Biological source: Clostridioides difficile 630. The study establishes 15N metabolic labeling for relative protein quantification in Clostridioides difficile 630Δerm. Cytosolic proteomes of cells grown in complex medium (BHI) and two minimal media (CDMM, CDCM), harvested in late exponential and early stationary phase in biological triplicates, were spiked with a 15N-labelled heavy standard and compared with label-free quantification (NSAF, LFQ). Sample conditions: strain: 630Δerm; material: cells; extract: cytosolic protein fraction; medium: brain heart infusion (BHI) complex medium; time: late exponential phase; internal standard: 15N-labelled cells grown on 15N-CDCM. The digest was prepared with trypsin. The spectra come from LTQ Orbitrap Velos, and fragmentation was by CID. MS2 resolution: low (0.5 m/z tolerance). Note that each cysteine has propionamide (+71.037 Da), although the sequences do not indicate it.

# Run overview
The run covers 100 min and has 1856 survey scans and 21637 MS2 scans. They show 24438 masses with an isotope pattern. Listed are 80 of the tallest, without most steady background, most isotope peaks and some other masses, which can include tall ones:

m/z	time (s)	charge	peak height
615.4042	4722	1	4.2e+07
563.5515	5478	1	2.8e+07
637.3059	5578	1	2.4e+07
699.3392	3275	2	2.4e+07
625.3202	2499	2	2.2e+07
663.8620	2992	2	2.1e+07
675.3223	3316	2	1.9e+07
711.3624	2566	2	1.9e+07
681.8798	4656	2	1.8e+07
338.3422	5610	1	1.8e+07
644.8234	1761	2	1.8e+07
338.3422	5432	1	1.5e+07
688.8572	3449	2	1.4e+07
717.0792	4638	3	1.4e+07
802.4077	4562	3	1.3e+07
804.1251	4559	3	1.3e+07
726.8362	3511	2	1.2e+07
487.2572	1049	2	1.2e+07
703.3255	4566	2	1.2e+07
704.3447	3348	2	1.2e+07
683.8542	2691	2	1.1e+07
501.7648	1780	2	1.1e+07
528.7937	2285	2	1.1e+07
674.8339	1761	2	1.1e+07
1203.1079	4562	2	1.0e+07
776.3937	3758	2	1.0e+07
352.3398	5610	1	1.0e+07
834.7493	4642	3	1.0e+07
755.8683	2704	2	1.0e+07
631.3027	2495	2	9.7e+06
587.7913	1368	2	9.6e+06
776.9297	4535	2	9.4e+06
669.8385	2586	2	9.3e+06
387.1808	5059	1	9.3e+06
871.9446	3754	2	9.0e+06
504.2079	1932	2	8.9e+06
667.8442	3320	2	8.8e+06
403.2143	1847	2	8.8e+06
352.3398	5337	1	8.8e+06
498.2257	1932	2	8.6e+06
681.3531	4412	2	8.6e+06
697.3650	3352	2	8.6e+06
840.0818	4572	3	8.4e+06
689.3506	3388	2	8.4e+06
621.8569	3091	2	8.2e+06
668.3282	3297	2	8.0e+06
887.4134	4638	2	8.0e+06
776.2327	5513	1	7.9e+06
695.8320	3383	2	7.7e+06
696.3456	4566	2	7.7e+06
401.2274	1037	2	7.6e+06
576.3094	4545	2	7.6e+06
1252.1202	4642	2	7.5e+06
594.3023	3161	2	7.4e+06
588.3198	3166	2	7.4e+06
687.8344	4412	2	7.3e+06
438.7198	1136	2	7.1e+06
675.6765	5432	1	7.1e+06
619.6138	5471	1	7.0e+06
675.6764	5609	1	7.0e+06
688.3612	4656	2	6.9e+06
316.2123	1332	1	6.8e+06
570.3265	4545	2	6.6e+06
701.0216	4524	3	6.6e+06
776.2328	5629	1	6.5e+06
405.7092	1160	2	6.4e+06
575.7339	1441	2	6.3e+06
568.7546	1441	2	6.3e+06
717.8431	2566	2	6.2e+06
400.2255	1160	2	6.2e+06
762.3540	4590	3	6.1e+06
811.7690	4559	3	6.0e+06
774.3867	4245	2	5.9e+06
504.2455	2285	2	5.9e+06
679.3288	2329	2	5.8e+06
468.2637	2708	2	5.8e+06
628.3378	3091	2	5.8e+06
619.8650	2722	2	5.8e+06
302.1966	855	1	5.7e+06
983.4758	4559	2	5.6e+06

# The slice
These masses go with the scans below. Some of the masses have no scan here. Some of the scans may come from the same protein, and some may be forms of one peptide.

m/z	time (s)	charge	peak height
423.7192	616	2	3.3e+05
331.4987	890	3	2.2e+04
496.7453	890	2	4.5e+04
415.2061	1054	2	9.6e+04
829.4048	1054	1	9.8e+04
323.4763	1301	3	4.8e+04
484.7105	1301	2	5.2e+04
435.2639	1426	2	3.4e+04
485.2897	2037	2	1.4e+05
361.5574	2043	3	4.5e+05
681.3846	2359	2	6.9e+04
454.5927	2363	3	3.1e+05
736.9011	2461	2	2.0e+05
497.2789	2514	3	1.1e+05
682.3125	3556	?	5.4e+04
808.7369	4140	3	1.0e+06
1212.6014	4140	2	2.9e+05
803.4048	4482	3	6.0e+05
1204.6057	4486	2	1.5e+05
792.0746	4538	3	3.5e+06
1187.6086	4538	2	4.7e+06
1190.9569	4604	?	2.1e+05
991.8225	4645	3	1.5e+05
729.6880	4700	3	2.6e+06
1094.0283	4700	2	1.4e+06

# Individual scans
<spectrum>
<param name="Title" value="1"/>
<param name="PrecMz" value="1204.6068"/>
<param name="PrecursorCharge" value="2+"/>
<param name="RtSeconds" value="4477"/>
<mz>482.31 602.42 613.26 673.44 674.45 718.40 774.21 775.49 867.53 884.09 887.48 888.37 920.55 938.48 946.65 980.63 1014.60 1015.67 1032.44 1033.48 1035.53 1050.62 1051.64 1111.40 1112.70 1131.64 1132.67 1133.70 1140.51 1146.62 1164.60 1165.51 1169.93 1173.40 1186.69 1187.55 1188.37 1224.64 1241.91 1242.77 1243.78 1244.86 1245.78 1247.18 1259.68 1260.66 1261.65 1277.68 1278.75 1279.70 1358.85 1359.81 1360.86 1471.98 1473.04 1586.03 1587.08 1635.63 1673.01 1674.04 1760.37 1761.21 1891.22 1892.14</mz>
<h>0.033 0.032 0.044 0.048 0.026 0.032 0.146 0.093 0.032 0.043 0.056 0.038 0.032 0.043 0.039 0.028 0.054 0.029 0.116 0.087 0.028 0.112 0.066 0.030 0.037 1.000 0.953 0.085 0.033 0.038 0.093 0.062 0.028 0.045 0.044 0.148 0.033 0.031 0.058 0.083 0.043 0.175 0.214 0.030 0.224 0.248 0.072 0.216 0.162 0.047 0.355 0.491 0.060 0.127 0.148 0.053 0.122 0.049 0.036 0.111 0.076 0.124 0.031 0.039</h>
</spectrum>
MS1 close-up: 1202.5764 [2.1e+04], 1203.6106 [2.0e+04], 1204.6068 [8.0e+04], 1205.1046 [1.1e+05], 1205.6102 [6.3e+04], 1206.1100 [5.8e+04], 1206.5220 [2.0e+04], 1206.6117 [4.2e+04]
Ions assigned:
602.42: y(6)
673.44: y(7) +A
774.21: y(8) +T
887.48: y(9) +I
1131.64: y(11) +PF
1244.86: y(12) +L
1358.85: y(13) +N
1471.98: y(14) +I
1586.03: y(15) +N
1673.01: y(16) +S
1050.62: b(10)
1164.60: b(11) +N
1277.68: b(12) +L
718.40: b(7)-H2O
920.55: b(9)-NH3
1032.44: b(10)-H2O
1146.62: b(11)-H2O
1259.68: b(12)-H2O
1260.66: b(12)-NH3
674.45: y(7) isotope
888.37: y(9) isotope
1051.64: b(10) isotope
1165.51: b(11) isotope
1261.65: b(12)-NH3 isotope
1278.75: b(12) isotope
Candidate: ELSSTMSSNINLPFITATAEGPK (99%)
Source protein: Chaperone protein DnaK (dnaK, Q182E8)

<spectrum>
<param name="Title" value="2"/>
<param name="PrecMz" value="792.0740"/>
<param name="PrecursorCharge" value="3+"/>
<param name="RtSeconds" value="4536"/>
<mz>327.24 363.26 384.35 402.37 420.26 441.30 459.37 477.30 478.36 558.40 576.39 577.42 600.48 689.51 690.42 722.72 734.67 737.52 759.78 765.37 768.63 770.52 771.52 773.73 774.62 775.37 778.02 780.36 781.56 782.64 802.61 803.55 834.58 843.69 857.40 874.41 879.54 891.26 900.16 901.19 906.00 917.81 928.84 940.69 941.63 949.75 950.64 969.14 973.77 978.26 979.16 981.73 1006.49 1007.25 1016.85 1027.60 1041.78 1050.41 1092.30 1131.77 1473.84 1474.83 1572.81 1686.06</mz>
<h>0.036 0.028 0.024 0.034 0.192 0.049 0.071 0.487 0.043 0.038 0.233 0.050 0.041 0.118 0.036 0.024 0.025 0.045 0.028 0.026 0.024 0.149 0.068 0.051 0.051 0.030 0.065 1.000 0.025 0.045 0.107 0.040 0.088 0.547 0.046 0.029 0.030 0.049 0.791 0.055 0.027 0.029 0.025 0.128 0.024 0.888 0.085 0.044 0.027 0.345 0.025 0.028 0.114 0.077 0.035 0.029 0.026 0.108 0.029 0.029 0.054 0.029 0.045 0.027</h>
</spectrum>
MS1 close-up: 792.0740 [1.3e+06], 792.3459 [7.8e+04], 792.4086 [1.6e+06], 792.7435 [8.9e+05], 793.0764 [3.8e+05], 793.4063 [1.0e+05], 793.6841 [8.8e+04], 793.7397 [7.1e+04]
Ions assigned:
363.26: y(3) +STR
420.26: y(4) +G
477.30: y(5) +G
576.39: y(6) +V
689.51: y(7) +L
802.61: y(8) +L
1131.77: y(11) +DDV
600.48: b(6)
770.52: b(8) +GL
857.40: b(9) +S
1473.84: b(15)
737.52: b(15)++
1572.81: b(16) +V
843.69: b(17)++ +L
900.16: b(18)++ +L
949.75: b(19)++ +V
978.26: b(20)++ +G
1006.49: b(21)++ +G
1050.41: b(22)++ +S
459.37: y(5)-H2O
558.40: y(6)-H2O
778.02: b(16)-H2O++
834.58: b(17)-H2O++
940.69: b(19)-H2O++
969.14: b(20)-H2O++
478.36: y(5) isotope
577.42: y(6) isotope
690.42: y(7) isotope
771.52: b(8) isotope
803.55: y(8) isotope
1474.83: b(15) isotope
Candidate: TALQDAGLSTGDIDDVLLVGGSTR (99%)
Source protein: Chaperone protein DnaK (dnaK, Q182E8)

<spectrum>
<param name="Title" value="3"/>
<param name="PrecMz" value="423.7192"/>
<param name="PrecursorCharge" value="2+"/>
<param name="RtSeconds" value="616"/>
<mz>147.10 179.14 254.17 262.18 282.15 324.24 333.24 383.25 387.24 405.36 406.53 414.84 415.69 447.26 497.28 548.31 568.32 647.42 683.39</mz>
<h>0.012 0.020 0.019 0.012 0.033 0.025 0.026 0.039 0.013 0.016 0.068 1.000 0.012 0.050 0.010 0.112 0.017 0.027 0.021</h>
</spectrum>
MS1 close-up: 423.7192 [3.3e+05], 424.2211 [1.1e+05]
Ions assigned:
147.10: y(1) +K
262.18: y(2) +D
333.24: y(3) +A
447.26: y(4) +N
548.31: y(5) +T
647.42: y(6) +V
324.24: y(6)++
282.15: b(3)-NH3
383.25: b(4)-NH3
497.28: b(5)-NH3
568.32: b(6)-NH3
683.39: b(7)-NH3
414.84: parent-H2O++
Candidate: QAVTNADK (99%)
Source protein: Chaperone protein DnaK (dnaK, Q182E8)

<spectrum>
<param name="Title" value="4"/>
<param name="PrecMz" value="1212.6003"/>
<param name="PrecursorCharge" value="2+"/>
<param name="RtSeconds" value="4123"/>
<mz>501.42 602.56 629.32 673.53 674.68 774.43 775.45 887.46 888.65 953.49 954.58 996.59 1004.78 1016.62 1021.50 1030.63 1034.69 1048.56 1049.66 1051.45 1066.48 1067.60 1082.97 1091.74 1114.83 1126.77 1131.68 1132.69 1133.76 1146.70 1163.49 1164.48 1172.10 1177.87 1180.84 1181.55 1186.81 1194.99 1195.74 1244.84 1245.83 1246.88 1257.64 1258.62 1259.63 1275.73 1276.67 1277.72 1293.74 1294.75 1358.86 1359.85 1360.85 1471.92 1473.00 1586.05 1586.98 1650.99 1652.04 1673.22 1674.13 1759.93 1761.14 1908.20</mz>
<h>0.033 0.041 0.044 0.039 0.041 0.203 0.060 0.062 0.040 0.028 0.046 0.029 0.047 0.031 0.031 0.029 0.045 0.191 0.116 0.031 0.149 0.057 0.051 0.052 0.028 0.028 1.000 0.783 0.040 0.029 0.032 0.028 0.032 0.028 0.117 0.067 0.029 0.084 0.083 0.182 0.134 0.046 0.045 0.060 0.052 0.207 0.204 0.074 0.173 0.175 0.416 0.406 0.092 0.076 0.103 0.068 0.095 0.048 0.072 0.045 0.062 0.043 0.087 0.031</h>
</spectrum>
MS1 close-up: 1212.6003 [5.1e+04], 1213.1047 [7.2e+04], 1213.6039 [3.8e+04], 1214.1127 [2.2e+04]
Against scan 1, the neutral mass is about 15.99 Da heavier. Recurring here: scan 1's y(7), y(8), y(9), y(11), y(12), y(13), y(14) and y(15). Moved by the same mass: scan 1's b(10) to 1066.48, b(12) to 1293.74.
Ions assigned:
501.42: y(5)
602.56: y(6) +T
673.53: y(7) +A
774.43: y(8) +T
887.46: y(9) +I
1034.69: y(10) +F
1131.68: y(11) +P
1244.84: y(12) +L
1358.86: y(13) +N
1471.92: y(14) +I
1586.05: y(15) +N
1759.93: y(17) +SS
1004.78: y(19)++ +TM(ox)
1091.74: y(21)++ +SS
953.49: b(9)
1066.48: b(10) +I
1293.74: b(12) +NL
1650.99: b(15) +PFI
1016.62: y(10)-H2O
1048.56: b(10)-H2O
1275.73: b(12)-H2O
775.45: y(8) isotope
888.65: y(9) isotope
1049.66: b(10)-H2O isotope
1067.60: b(10) isotope
1132.69: y(11) isotope
1245.83: y(12) isotope
1294.75: b(12) isotope
1359.85: y(13) isotope
Candidate: ELSSTM(ox)SSNINLPFITATAEGPK (99%)
Source protein: Chaperone protein DnaK (dnaK, Q182E8)

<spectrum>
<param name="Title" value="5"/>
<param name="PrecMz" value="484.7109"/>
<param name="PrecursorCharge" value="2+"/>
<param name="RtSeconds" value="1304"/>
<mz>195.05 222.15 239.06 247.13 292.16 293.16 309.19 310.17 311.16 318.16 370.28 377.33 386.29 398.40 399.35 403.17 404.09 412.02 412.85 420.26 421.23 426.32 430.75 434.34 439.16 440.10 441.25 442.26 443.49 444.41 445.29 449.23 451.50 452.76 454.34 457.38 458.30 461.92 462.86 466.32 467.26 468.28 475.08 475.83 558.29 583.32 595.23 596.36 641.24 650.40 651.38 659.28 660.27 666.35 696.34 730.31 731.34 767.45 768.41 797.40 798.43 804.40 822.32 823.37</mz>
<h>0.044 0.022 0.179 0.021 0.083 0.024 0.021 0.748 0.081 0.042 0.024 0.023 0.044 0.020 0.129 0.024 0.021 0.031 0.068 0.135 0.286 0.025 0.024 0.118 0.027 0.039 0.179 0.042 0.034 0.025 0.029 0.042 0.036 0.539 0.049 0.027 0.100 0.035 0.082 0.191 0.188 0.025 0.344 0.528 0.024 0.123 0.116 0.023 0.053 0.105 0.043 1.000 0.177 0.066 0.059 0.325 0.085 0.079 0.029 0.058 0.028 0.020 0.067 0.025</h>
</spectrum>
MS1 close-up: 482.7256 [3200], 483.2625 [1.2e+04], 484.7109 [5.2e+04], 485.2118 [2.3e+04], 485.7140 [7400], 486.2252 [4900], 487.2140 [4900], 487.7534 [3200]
Ions assigned:
310.17: y(2) +YK
583.32: y(5) +GTD
730.31: y(6) +M(ox)
434.34: y(7)++ +H
239.06: b(2) +TH
386.29: b(3) +M(ox)
659.28: b(6) +GTD
822.32: b(7) +Y
641.24: b(6)-H2O
804.40: b(7)-H2O
292.16: y(2)-H2O or y(5)++
475.83: parent-H2O++
660.27: b(6) isotope
731.34: y(6) isotope
823.37: b(7) isotope
Candidate: THM(ox)GTDYK (99%)
Source protein: Chaperone protein DnaK (dnaK, Q182E8)

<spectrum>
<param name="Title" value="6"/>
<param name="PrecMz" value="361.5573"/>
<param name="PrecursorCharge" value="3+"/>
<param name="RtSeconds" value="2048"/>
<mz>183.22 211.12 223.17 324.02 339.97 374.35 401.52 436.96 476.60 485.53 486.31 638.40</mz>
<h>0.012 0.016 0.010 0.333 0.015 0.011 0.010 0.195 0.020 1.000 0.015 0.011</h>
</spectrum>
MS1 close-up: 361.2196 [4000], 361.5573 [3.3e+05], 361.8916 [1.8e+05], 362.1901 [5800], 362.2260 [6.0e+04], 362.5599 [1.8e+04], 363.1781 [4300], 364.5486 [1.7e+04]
Ions assigned:
436.96: y(8)++
485.53: y(9)++ +P
324.02: y(9)+++
638.40: b(6)
Candidate: IPAVQEAVKK (99%)
Source protein: Chaperone protein DnaK (dnaK, Q182E8)

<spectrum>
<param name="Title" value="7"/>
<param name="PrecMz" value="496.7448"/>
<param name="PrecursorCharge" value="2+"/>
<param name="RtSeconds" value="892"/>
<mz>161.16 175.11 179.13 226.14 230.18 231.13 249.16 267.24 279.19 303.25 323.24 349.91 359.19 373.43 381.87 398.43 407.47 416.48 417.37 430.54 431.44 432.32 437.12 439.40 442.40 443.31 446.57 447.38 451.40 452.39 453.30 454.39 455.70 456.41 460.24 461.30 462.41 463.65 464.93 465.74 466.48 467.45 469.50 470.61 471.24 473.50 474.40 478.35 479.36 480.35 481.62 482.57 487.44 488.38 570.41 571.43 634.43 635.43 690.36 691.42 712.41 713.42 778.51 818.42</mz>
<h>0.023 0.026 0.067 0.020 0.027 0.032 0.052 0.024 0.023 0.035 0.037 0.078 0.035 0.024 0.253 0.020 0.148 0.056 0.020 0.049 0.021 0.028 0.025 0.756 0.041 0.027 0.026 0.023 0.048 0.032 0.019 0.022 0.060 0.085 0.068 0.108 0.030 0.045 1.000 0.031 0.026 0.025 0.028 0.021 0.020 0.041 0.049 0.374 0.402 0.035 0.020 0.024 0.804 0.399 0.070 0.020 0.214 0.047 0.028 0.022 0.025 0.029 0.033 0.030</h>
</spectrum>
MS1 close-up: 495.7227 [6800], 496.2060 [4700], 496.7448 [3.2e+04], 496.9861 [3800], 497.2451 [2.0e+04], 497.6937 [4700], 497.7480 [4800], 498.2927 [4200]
Ions assigned:
175.11: y(1) +R
303.25: y(2) +Q
416.48: y(3) +L
487.44: y(4) +A
634.43: y(5) +M(ox)
381.87: y(6)++ +K
439.40: y(7)++ +D
231.13: b(2) +N(deam)D
359.19: b(3) +K
690.36: b(6) +M(ox)AL
818.42: b(7) +Q
417.37: y(3) isotope
635.43: y(5) isotope
Candidate: N(deam)DKM(ox)ALQR (99%)
Source protein: Chaperone protein DnaK (dnaK, Q182E8)

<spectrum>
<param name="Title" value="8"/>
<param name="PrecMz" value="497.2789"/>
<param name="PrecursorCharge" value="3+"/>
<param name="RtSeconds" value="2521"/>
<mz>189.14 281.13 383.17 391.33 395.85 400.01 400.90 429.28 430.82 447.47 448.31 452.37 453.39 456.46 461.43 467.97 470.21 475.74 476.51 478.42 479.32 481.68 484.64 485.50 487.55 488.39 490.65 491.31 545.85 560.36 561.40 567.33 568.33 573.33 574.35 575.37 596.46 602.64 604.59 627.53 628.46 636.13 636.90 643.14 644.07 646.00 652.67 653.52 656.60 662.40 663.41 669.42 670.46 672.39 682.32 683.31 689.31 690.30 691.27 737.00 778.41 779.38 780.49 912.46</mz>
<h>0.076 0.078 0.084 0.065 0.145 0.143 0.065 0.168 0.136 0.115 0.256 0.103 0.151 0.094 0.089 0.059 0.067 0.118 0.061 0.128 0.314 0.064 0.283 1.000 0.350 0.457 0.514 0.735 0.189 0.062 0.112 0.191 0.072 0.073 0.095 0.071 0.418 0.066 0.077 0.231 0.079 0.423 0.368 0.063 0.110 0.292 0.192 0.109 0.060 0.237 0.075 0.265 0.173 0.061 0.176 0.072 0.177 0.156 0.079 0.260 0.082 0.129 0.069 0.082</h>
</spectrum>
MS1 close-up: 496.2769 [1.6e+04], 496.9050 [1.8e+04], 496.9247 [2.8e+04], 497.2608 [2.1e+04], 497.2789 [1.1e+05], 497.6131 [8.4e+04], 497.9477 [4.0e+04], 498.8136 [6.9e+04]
Ions assigned:
448.31: y(4)
561.40: y(5) +I
662.40: y(6) +T
395.85: y(7)++ +K
453.39: y(8)++ +D
545.85: y(10)++ +NA
596.46: y(11)++ +T
646.00: y(12)++ +V
383.17: b(4)-NH3
567.33: b(6)-H2O
682.32: b(7)-H2O
456.46: b(9)-H2O++
491.31: parent-H2O+++
663.41: y(6) isotope
Candidate: QAVTNADKTITSIK (99%)
Source protein: Chaperone protein DnaK (dnaK, Q182E8)

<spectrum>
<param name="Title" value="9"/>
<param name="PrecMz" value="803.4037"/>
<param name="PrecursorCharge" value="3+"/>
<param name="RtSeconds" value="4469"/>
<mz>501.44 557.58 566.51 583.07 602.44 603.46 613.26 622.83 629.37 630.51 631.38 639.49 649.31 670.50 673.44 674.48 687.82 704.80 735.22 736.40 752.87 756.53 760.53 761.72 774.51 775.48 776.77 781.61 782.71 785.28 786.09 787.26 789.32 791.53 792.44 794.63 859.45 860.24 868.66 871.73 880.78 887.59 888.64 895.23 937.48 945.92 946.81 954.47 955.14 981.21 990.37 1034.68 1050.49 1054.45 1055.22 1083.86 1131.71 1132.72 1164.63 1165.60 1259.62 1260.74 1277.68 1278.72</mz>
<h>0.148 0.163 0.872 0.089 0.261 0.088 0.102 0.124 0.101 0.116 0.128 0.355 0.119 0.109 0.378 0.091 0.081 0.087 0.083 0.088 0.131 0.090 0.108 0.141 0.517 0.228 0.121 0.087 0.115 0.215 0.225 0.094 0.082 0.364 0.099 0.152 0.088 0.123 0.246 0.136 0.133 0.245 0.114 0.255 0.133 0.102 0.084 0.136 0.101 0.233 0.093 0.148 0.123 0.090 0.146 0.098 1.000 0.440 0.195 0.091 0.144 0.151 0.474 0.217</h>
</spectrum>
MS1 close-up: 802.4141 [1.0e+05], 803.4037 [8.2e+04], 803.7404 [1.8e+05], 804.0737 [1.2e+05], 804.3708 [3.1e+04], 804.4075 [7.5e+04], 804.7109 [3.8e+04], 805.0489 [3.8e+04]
Same neutral mass as scan 1, at another charge and at about the same time. Shared peaks include that scan's b(10), b(11), b(12), y(6), y(7), y(8) and y(9).
Ions assigned:
501.44: y(5)
602.44: y(6) +T
673.44: y(7) +A
774.51: y(8) +T
887.59: y(9) +I
1034.68: y(10) +F
566.51: y(11)++ +P
880.78: y(17)++
1083.86: y(21)++
649.31: b(6)
736.40: b(7) +S
937.48: b(9) +SN
1050.49: b(10) +I
1164.63: b(11) +N
583.07: b(11)++
1277.68: b(12) +L
639.49: b(12)++
761.72: b(14)++ +PF
868.66: b(16)++ +IT
954.47: b(18)++ +AT
990.37: b(19)++ +A
756.53: y(8)-H2O
631.38: b(6)-H2O
630.51: b(12)-H2O++
895.23: b(17)-H2O++
981.21: b(19)-H2O++
1131.71: y(11) or b(22)++
603.46: y(6) isotope
674.48: y(7) isotope
775.48: y(8) isotope
888.64: y(9) isotope
1165.60: b(11) isotope
1278.72: b(12) isotope
Candidate: ELSSTMSSNINLPFITATAEGPK (99%)
Source protein: Chaperone protein DnaK (dnaK, Q182E8)

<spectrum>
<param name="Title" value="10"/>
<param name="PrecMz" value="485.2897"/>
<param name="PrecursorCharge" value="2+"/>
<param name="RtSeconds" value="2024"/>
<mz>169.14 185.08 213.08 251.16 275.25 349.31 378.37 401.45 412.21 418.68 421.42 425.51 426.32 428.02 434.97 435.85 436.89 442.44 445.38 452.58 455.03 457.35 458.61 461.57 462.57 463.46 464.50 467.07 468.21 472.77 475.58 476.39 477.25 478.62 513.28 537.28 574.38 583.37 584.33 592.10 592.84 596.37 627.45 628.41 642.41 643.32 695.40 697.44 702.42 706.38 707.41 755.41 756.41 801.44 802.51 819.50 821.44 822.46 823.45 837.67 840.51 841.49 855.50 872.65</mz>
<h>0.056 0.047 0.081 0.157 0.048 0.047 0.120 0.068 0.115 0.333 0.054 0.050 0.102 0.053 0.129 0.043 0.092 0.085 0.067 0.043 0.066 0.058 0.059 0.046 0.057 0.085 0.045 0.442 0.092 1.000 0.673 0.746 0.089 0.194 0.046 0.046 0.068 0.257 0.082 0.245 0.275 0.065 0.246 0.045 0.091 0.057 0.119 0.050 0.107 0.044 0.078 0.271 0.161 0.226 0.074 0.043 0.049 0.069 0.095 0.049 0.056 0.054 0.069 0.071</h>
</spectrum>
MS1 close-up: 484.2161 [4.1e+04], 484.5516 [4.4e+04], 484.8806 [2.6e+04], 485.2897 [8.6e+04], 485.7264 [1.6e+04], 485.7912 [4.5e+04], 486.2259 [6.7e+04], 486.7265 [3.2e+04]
Ions assigned:
275.25: y(2) +KK
445.38: y(4) +AV
574.38: y(5) +E
702.42: y(6) +Q
801.44: y(7) +V
872.65: y(8) +A
436.89: y(8)++
169.14: b(2) +PA
596.37: b(6)
695.40: b(7) +V
823.45: b(8) +K
412.21: b(8)++
855.50: y(8)-NH3
476.39: parent-H2O++
802.51: y(7) isotope
Candidate: PAVQEAVKK (99%)
Source protein: Chaperone protein DnaK (dnaK, Q182E8)

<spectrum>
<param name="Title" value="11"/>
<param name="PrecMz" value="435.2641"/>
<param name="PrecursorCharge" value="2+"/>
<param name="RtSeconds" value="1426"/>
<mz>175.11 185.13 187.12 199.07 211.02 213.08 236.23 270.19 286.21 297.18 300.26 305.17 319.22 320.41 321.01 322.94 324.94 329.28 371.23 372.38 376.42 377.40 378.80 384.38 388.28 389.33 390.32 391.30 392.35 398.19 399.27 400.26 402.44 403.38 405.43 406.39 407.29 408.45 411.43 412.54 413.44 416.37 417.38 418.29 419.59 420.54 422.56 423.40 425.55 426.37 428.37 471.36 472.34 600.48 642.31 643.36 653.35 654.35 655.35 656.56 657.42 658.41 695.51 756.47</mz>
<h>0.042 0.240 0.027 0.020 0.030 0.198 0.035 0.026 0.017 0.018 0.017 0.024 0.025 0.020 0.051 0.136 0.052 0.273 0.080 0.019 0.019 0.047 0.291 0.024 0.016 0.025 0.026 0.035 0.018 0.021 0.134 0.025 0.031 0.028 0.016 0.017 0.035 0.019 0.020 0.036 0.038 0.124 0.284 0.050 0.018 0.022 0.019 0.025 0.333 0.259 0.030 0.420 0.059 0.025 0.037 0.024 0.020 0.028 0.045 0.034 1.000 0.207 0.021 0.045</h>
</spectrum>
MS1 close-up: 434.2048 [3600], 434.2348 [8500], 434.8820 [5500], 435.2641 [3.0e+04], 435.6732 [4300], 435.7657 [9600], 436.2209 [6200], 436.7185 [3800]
Ions assigned:
175.11: y(1) +R
471.36: y(4) +PAK
236.23: y(4)++
600.48: y(5) +E
657.42: y(6) +G
329.28: y(6)++
756.47: y(7) +V
378.80: y(7)++
213.08: b(2) +IV
270.19: b(3) +G
399.27: b(4) +E
695.51: b(7) +PAK
185.13: a(2)
371.23: a(4)
400.26: b(4) isotope
472.34: y(4) isotope
658.41: y(6) isotope
Candidate: IVGEPAKR (98%)
Source protein: Chaperone protein DnaK (dnaK, Q182E8)

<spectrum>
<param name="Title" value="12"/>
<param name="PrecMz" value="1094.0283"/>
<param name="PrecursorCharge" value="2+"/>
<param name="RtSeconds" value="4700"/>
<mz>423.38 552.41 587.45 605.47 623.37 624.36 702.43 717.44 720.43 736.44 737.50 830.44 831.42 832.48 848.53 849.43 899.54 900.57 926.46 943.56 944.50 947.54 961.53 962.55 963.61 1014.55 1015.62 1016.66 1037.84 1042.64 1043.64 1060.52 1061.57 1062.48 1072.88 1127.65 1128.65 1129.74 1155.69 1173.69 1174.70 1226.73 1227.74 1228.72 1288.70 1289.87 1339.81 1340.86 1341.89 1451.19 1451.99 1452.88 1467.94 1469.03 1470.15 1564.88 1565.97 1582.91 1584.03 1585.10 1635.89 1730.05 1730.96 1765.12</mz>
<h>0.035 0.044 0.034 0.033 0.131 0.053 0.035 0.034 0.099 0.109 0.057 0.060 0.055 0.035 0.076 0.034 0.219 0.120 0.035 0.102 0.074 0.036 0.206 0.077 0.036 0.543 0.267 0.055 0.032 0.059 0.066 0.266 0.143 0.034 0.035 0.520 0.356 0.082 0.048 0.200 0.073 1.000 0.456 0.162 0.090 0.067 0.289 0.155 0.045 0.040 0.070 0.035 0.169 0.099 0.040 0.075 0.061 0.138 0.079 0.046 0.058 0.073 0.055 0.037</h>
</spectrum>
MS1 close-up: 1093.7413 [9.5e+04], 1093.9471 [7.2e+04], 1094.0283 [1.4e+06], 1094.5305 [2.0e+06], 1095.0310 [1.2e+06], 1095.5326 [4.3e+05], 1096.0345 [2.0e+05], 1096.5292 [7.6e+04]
Ions assigned:
423.38: y(3) +EFK
552.41: y(4) +E
623.37: y(5) +A
736.44: y(6) +L
899.54: y(7) +Y
1014.55: y(8) +D
1127.65: y(9) +I
1226.73: y(10) +V
1339.81: y(11) +I
1467.94: y(12) +Q
1582.91: y(13) +D
1730.05: y(14) +F
720.43: b(7)
848.53: b(8) +Q
961.53: b(9) +I
1060.52: b(10) +V
1173.69: b(11) +I
1288.70: b(12) +D
1635.89: b(15) +YLA
587.45: b(6)-H2O
702.43: b(7)-H2O
830.44: b(8)-H2O
943.56: b(9)-H2O
1042.64: b(10)-H2O
1043.64: b(10)-NH3
1155.69: b(11)-H2O
624.36: y(5) isotope
737.50: y(6) isotope
849.43: b(8) isotope
900.57: y(7) isotope
962.55: b(9) isotope
1015.62: y(8) isotope
1061.57: b(10) isotope
1128.65: y(9) isotope
1174.70: b(11) isotope
1227.74: y(10) isotope
1289.87: b(12) isotope
1340.86: y(11) isotope
1469.03: y(12) isotope
1584.03: y(13) isotope
1730.96: y(14) isotope
Candidate: LGGDDFDQIVIDYLAEEFK (99%)
Source protein: Chaperone protein DnaK (dnaK, Q182E8)

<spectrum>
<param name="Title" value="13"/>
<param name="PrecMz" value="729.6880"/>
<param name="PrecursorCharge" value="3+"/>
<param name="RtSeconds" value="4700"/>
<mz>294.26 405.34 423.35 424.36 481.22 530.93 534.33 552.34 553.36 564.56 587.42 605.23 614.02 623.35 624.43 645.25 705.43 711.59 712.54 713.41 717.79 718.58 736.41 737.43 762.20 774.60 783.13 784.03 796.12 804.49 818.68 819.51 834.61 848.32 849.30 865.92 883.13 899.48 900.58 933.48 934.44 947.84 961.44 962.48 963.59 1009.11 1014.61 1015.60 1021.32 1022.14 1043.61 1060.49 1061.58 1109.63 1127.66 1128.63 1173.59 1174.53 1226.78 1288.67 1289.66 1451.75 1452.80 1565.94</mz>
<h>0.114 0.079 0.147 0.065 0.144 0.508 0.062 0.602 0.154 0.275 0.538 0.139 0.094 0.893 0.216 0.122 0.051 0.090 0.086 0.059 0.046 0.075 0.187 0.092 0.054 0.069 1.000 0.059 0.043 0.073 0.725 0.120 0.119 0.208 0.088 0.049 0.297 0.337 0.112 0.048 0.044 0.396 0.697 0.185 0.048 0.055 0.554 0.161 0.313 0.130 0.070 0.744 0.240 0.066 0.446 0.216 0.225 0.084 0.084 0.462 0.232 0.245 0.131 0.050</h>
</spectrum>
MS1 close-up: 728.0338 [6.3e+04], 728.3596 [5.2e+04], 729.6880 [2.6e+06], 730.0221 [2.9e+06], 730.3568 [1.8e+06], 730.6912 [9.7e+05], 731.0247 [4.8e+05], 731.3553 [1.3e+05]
The same neutral mass as scan 12, in a different charge state and at about the same time. Shared peaks include scan 12's y(3), y(4), y(5), y(6), y(7), y(8), y(9) and y(10).
Ions assigned:
294.26: y(2) +FK
423.35: y(3) +E
552.34: y(4) +E
623.35: y(5) +A
736.41: y(6) +L
899.48: y(7) +Y
1014.61: y(8) +D
1127.66: y(9) +I
564.56: y(9)++
1226.78: y(10) +V
614.02: y(10)++
865.92: y(14)++
1009.11: y(17)++ +GDD
848.32: b(8)
961.44: b(9) +I
481.22: b(9)++
1060.49: b(10) +V
530.93: b(10)++
1173.59: b(11) +I
587.42: b(11)++
1288.67: b(12) +D
645.25: b(12)++
1451.75: b(13) +Y
783.13: b(14)++ +L
818.68: b(15)++ +A
883.13: b(16)++ +E
947.84: b(17)++ +E
1021.32: b(18)++ +F
405.34: y(3)-H2O
534.33: y(4)-H2O
1109.63: y(9)-H2O
933.48: a(9)
553.36: y(4) isotope
624.43: y(5) isotope
737.43: y(6) isotope
849.30: b(8) isotope
900.58: y(7) isotope
962.48: b(9) isotope
1015.60: y(8) isotope
1061.58: b(10) isotope
1128.63: y(9) isotope
1174.53: b(11) isotope
1289.66: b(12) isotope
1452.80: b(13) isotope
Candidate: LGGDDFDQIVIDYLAEEFK (99%)
Source protein: Chaperone protein DnaK (dnaK, Q182E8)

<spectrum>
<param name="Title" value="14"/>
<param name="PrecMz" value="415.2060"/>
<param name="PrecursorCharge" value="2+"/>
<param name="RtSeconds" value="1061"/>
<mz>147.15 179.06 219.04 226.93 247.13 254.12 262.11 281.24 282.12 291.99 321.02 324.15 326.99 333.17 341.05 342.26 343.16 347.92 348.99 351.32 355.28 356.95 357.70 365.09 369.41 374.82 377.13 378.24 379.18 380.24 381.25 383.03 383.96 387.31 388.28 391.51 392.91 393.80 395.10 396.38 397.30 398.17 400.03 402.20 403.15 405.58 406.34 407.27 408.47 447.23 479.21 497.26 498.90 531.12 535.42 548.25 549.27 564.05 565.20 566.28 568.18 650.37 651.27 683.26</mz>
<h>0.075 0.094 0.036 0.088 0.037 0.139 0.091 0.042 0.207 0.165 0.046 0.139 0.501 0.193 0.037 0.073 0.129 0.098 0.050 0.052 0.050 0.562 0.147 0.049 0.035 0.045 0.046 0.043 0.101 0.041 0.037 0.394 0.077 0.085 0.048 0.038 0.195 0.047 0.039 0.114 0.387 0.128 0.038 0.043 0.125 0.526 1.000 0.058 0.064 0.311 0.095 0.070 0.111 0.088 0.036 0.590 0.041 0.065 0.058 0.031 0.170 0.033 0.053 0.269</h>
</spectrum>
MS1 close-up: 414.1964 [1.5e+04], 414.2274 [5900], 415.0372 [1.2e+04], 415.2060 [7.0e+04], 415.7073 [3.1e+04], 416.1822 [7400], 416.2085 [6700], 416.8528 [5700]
Relative to scan 3, the neutral mass is about 17.03 Da lighter. The peaks in common include scan 3's y(1), y(2), y(3), y(4), y(5) and y(6)++.
Ions assigned:
147.15: y(1) +K
262.11: y(2) +D
333.17: y(3) +A
447.23: y(4) +N
548.25: y(5) +T
324.15: y(6)++ +V
282.12: b(3) +(pyro)-QAV
383.03: b(4) +T
497.26: b(5) +N
568.18: b(6) +A
683.26: b(7) +D
365.09: b(4)-H2O
479.21: b(5)-H2O
254.12: a(3)
406.34: parent-H2O++
383.96: b(4) isotope
549.27: y(5) isotope
Candidate: (pyro)-QAVTNADK (99%)
Source protein: Chaperone protein DnaK (dnaK, Q182E8)

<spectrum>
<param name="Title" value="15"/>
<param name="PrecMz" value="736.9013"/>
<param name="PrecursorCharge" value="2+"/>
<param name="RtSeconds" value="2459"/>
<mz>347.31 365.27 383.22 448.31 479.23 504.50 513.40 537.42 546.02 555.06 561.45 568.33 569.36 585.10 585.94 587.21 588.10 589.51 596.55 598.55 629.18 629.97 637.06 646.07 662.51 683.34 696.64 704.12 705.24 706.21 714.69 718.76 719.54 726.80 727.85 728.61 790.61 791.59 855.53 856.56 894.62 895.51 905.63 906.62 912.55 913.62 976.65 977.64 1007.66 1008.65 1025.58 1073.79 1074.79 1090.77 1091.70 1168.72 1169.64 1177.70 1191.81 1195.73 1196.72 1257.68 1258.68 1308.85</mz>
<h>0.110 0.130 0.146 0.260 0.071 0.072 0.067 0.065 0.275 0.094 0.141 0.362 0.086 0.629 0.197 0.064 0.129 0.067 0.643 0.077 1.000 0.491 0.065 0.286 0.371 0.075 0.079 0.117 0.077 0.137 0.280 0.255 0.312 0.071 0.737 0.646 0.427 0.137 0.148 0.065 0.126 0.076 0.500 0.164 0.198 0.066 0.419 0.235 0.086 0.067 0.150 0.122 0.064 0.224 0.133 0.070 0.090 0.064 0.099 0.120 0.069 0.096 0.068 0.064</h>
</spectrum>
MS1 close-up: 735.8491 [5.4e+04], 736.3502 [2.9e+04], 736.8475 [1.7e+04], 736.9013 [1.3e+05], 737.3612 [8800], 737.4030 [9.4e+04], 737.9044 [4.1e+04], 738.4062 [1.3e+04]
Compared with scan 8, this peptide measures about 17.03 Da lighter. The peaks in common include that scan's y(4), y(5), y(6), y(10)++, y(11)++ and y(12)++.
Ions assigned:
347.31: y(3) +SIK
448.31: y(4) +T
561.45: y(5) +I
662.51: y(6) +T
790.61: y(7) +K
905.63: y(8) +D
976.65: y(9) +A
1090.77: y(10) +N
546.02: y(10)++
1191.81: y(11) +T
596.55: y(11)++
646.07: y(12)++ +V
383.22: b(4)
568.33: b(6) +NA
683.34: b(7) +D
912.55: b(9) +KT
1025.58: b(10) +I
513.40: b(10)++
637.06: y(12)-H2O++
365.27: b(4)-H2O
479.23: b(5)-H2O
1007.66: b(10)-H2O
1195.73: b(12)-H2O
1308.85: b(13)-H2O
727.85: parent-H2O++
569.36: b(6) isotope
791.59: y(7) isotope
906.62: y(8) isotope
913.62: b(9) isotope
977.64: y(9) isotope
1091.70: y(10) isotope
Candidate: (pyro)-QAVTNADKTITSIK (99%)
Source protein: Chaperone protein DnaK (dnaK, Q182E8)

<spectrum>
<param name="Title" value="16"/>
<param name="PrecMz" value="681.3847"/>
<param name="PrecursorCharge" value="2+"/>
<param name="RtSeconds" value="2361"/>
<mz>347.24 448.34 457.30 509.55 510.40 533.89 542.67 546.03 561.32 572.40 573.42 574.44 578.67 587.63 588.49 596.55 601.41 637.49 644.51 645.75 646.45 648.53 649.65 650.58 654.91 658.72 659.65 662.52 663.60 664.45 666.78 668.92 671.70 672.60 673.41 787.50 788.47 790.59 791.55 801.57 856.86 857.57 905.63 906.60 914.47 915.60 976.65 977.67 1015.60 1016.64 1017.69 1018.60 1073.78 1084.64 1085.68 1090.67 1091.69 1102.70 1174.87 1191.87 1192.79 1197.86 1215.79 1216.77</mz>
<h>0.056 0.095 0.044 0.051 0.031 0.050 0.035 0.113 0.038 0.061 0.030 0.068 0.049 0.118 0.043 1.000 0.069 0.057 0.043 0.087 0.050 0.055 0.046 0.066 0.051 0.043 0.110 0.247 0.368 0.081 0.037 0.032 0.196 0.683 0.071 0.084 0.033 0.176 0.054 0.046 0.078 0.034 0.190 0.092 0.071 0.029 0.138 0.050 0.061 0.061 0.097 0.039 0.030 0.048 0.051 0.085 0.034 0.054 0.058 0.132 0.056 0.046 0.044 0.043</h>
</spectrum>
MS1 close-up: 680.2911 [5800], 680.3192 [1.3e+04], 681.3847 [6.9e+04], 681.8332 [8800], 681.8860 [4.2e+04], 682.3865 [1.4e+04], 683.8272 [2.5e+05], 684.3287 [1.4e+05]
Against scan 8, this peptide measures about 128.06 Da lighter. The peaks in common include scan 8's y(4), y(5), y(6), y(10)++ and y(11)++.
Ions assigned:
347.24: y(3) +SIK
448.34: y(4) +T
561.32: y(5) +I
662.52: y(6) +T
790.59: y(7) +K
905.63: y(8) +D
976.65: y(9) +A
1090.67: y(10) +N
546.03: y(10)++
1191.87: y(11) +T
596.55: y(11)++
457.30: b(5)
572.40: b(6) +D
801.57: b(8) +KT
914.47: b(9) +I
1015.60: b(10) +T
1102.70: b(11) +S
1215.79: b(12) +I
644.51: y(6)-H2O
587.63: y(11)-H2O++
1084.64: b(11)-H2O
1085.68: b(11)-NH3
672.60: parent-H2O++
573.42: b(6) isotope
791.55: y(7) isotope
906.60: y(8) isotope
915.60: b(9) isotope
977.67: y(9) isotope
1091.69: y(10) isotope
1192.79: y(11) isotope
Candidate: AVTNADKTITSIK (99%)
Source protein: Chaperone protein DnaK (dnaK, Q182E8)

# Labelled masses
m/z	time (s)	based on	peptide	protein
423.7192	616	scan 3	QAVTNADK	dnaK
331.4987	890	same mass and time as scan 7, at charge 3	N(deam)DKM(ox)ALQR	dnaK
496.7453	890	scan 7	N(deam)DKM(ox)ALQR	dnaK
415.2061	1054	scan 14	(pyro)-QAVTNADK	dnaK
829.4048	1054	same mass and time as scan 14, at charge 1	(pyro)-QAVTNADK	dnaK
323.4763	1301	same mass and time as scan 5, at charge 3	THM(ox)GTDYK	dnaK
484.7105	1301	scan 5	THM(ox)GTDYK	dnaK
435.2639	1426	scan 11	IVGEPAKR	dnaK
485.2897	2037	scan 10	PAVQEAVKK	dnaK
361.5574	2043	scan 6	IPAVQEAVKK	dnaK
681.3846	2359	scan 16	AVTNADKTITSIK	dnaK
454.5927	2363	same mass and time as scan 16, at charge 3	AVTNADKTITSIK	dnaK
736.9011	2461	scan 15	(pyro)-QAVTNADKTITSIK	dnaK
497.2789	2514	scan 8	QAVTNADKTITSIK	dnaK
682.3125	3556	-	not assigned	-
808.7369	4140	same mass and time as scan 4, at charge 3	ELSSTM(ox)SSNINLPFITATAEGPK	dnaK
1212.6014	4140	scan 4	ELSSTM(ox)SSNINLPFITATAEGPK	dnaK
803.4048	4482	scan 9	ELSSTMSSNINLPFITATAEGPK	dnaK
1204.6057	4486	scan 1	ELSSTMSSNINLPFITATAEGPK	dnaK
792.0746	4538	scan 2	TALQDAGLSTGDIDDVLLVGGSTR	dnaK
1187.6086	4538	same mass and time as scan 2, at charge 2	TALQDAGLSTGDIDDVLLVGGSTR	dnaK
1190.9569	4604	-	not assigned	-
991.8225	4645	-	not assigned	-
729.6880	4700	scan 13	LGGDDFDQIVIDYLAEEFK	dnaK
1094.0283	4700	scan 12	LGGDDFDQIVIDYLAEEFK	dnaK

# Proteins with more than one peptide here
- Scans 1, 2, 3, 4, 5, 6, 7, 8, 9, 10, 11, 12, 13, 14, 15 and 16: 11 peptides of Chaperone protein DnaK (dnaK, Q182E8). These scans cover residues 49-78, 199-217, 226-233, 244-266 and 294-327 of its 615 residues.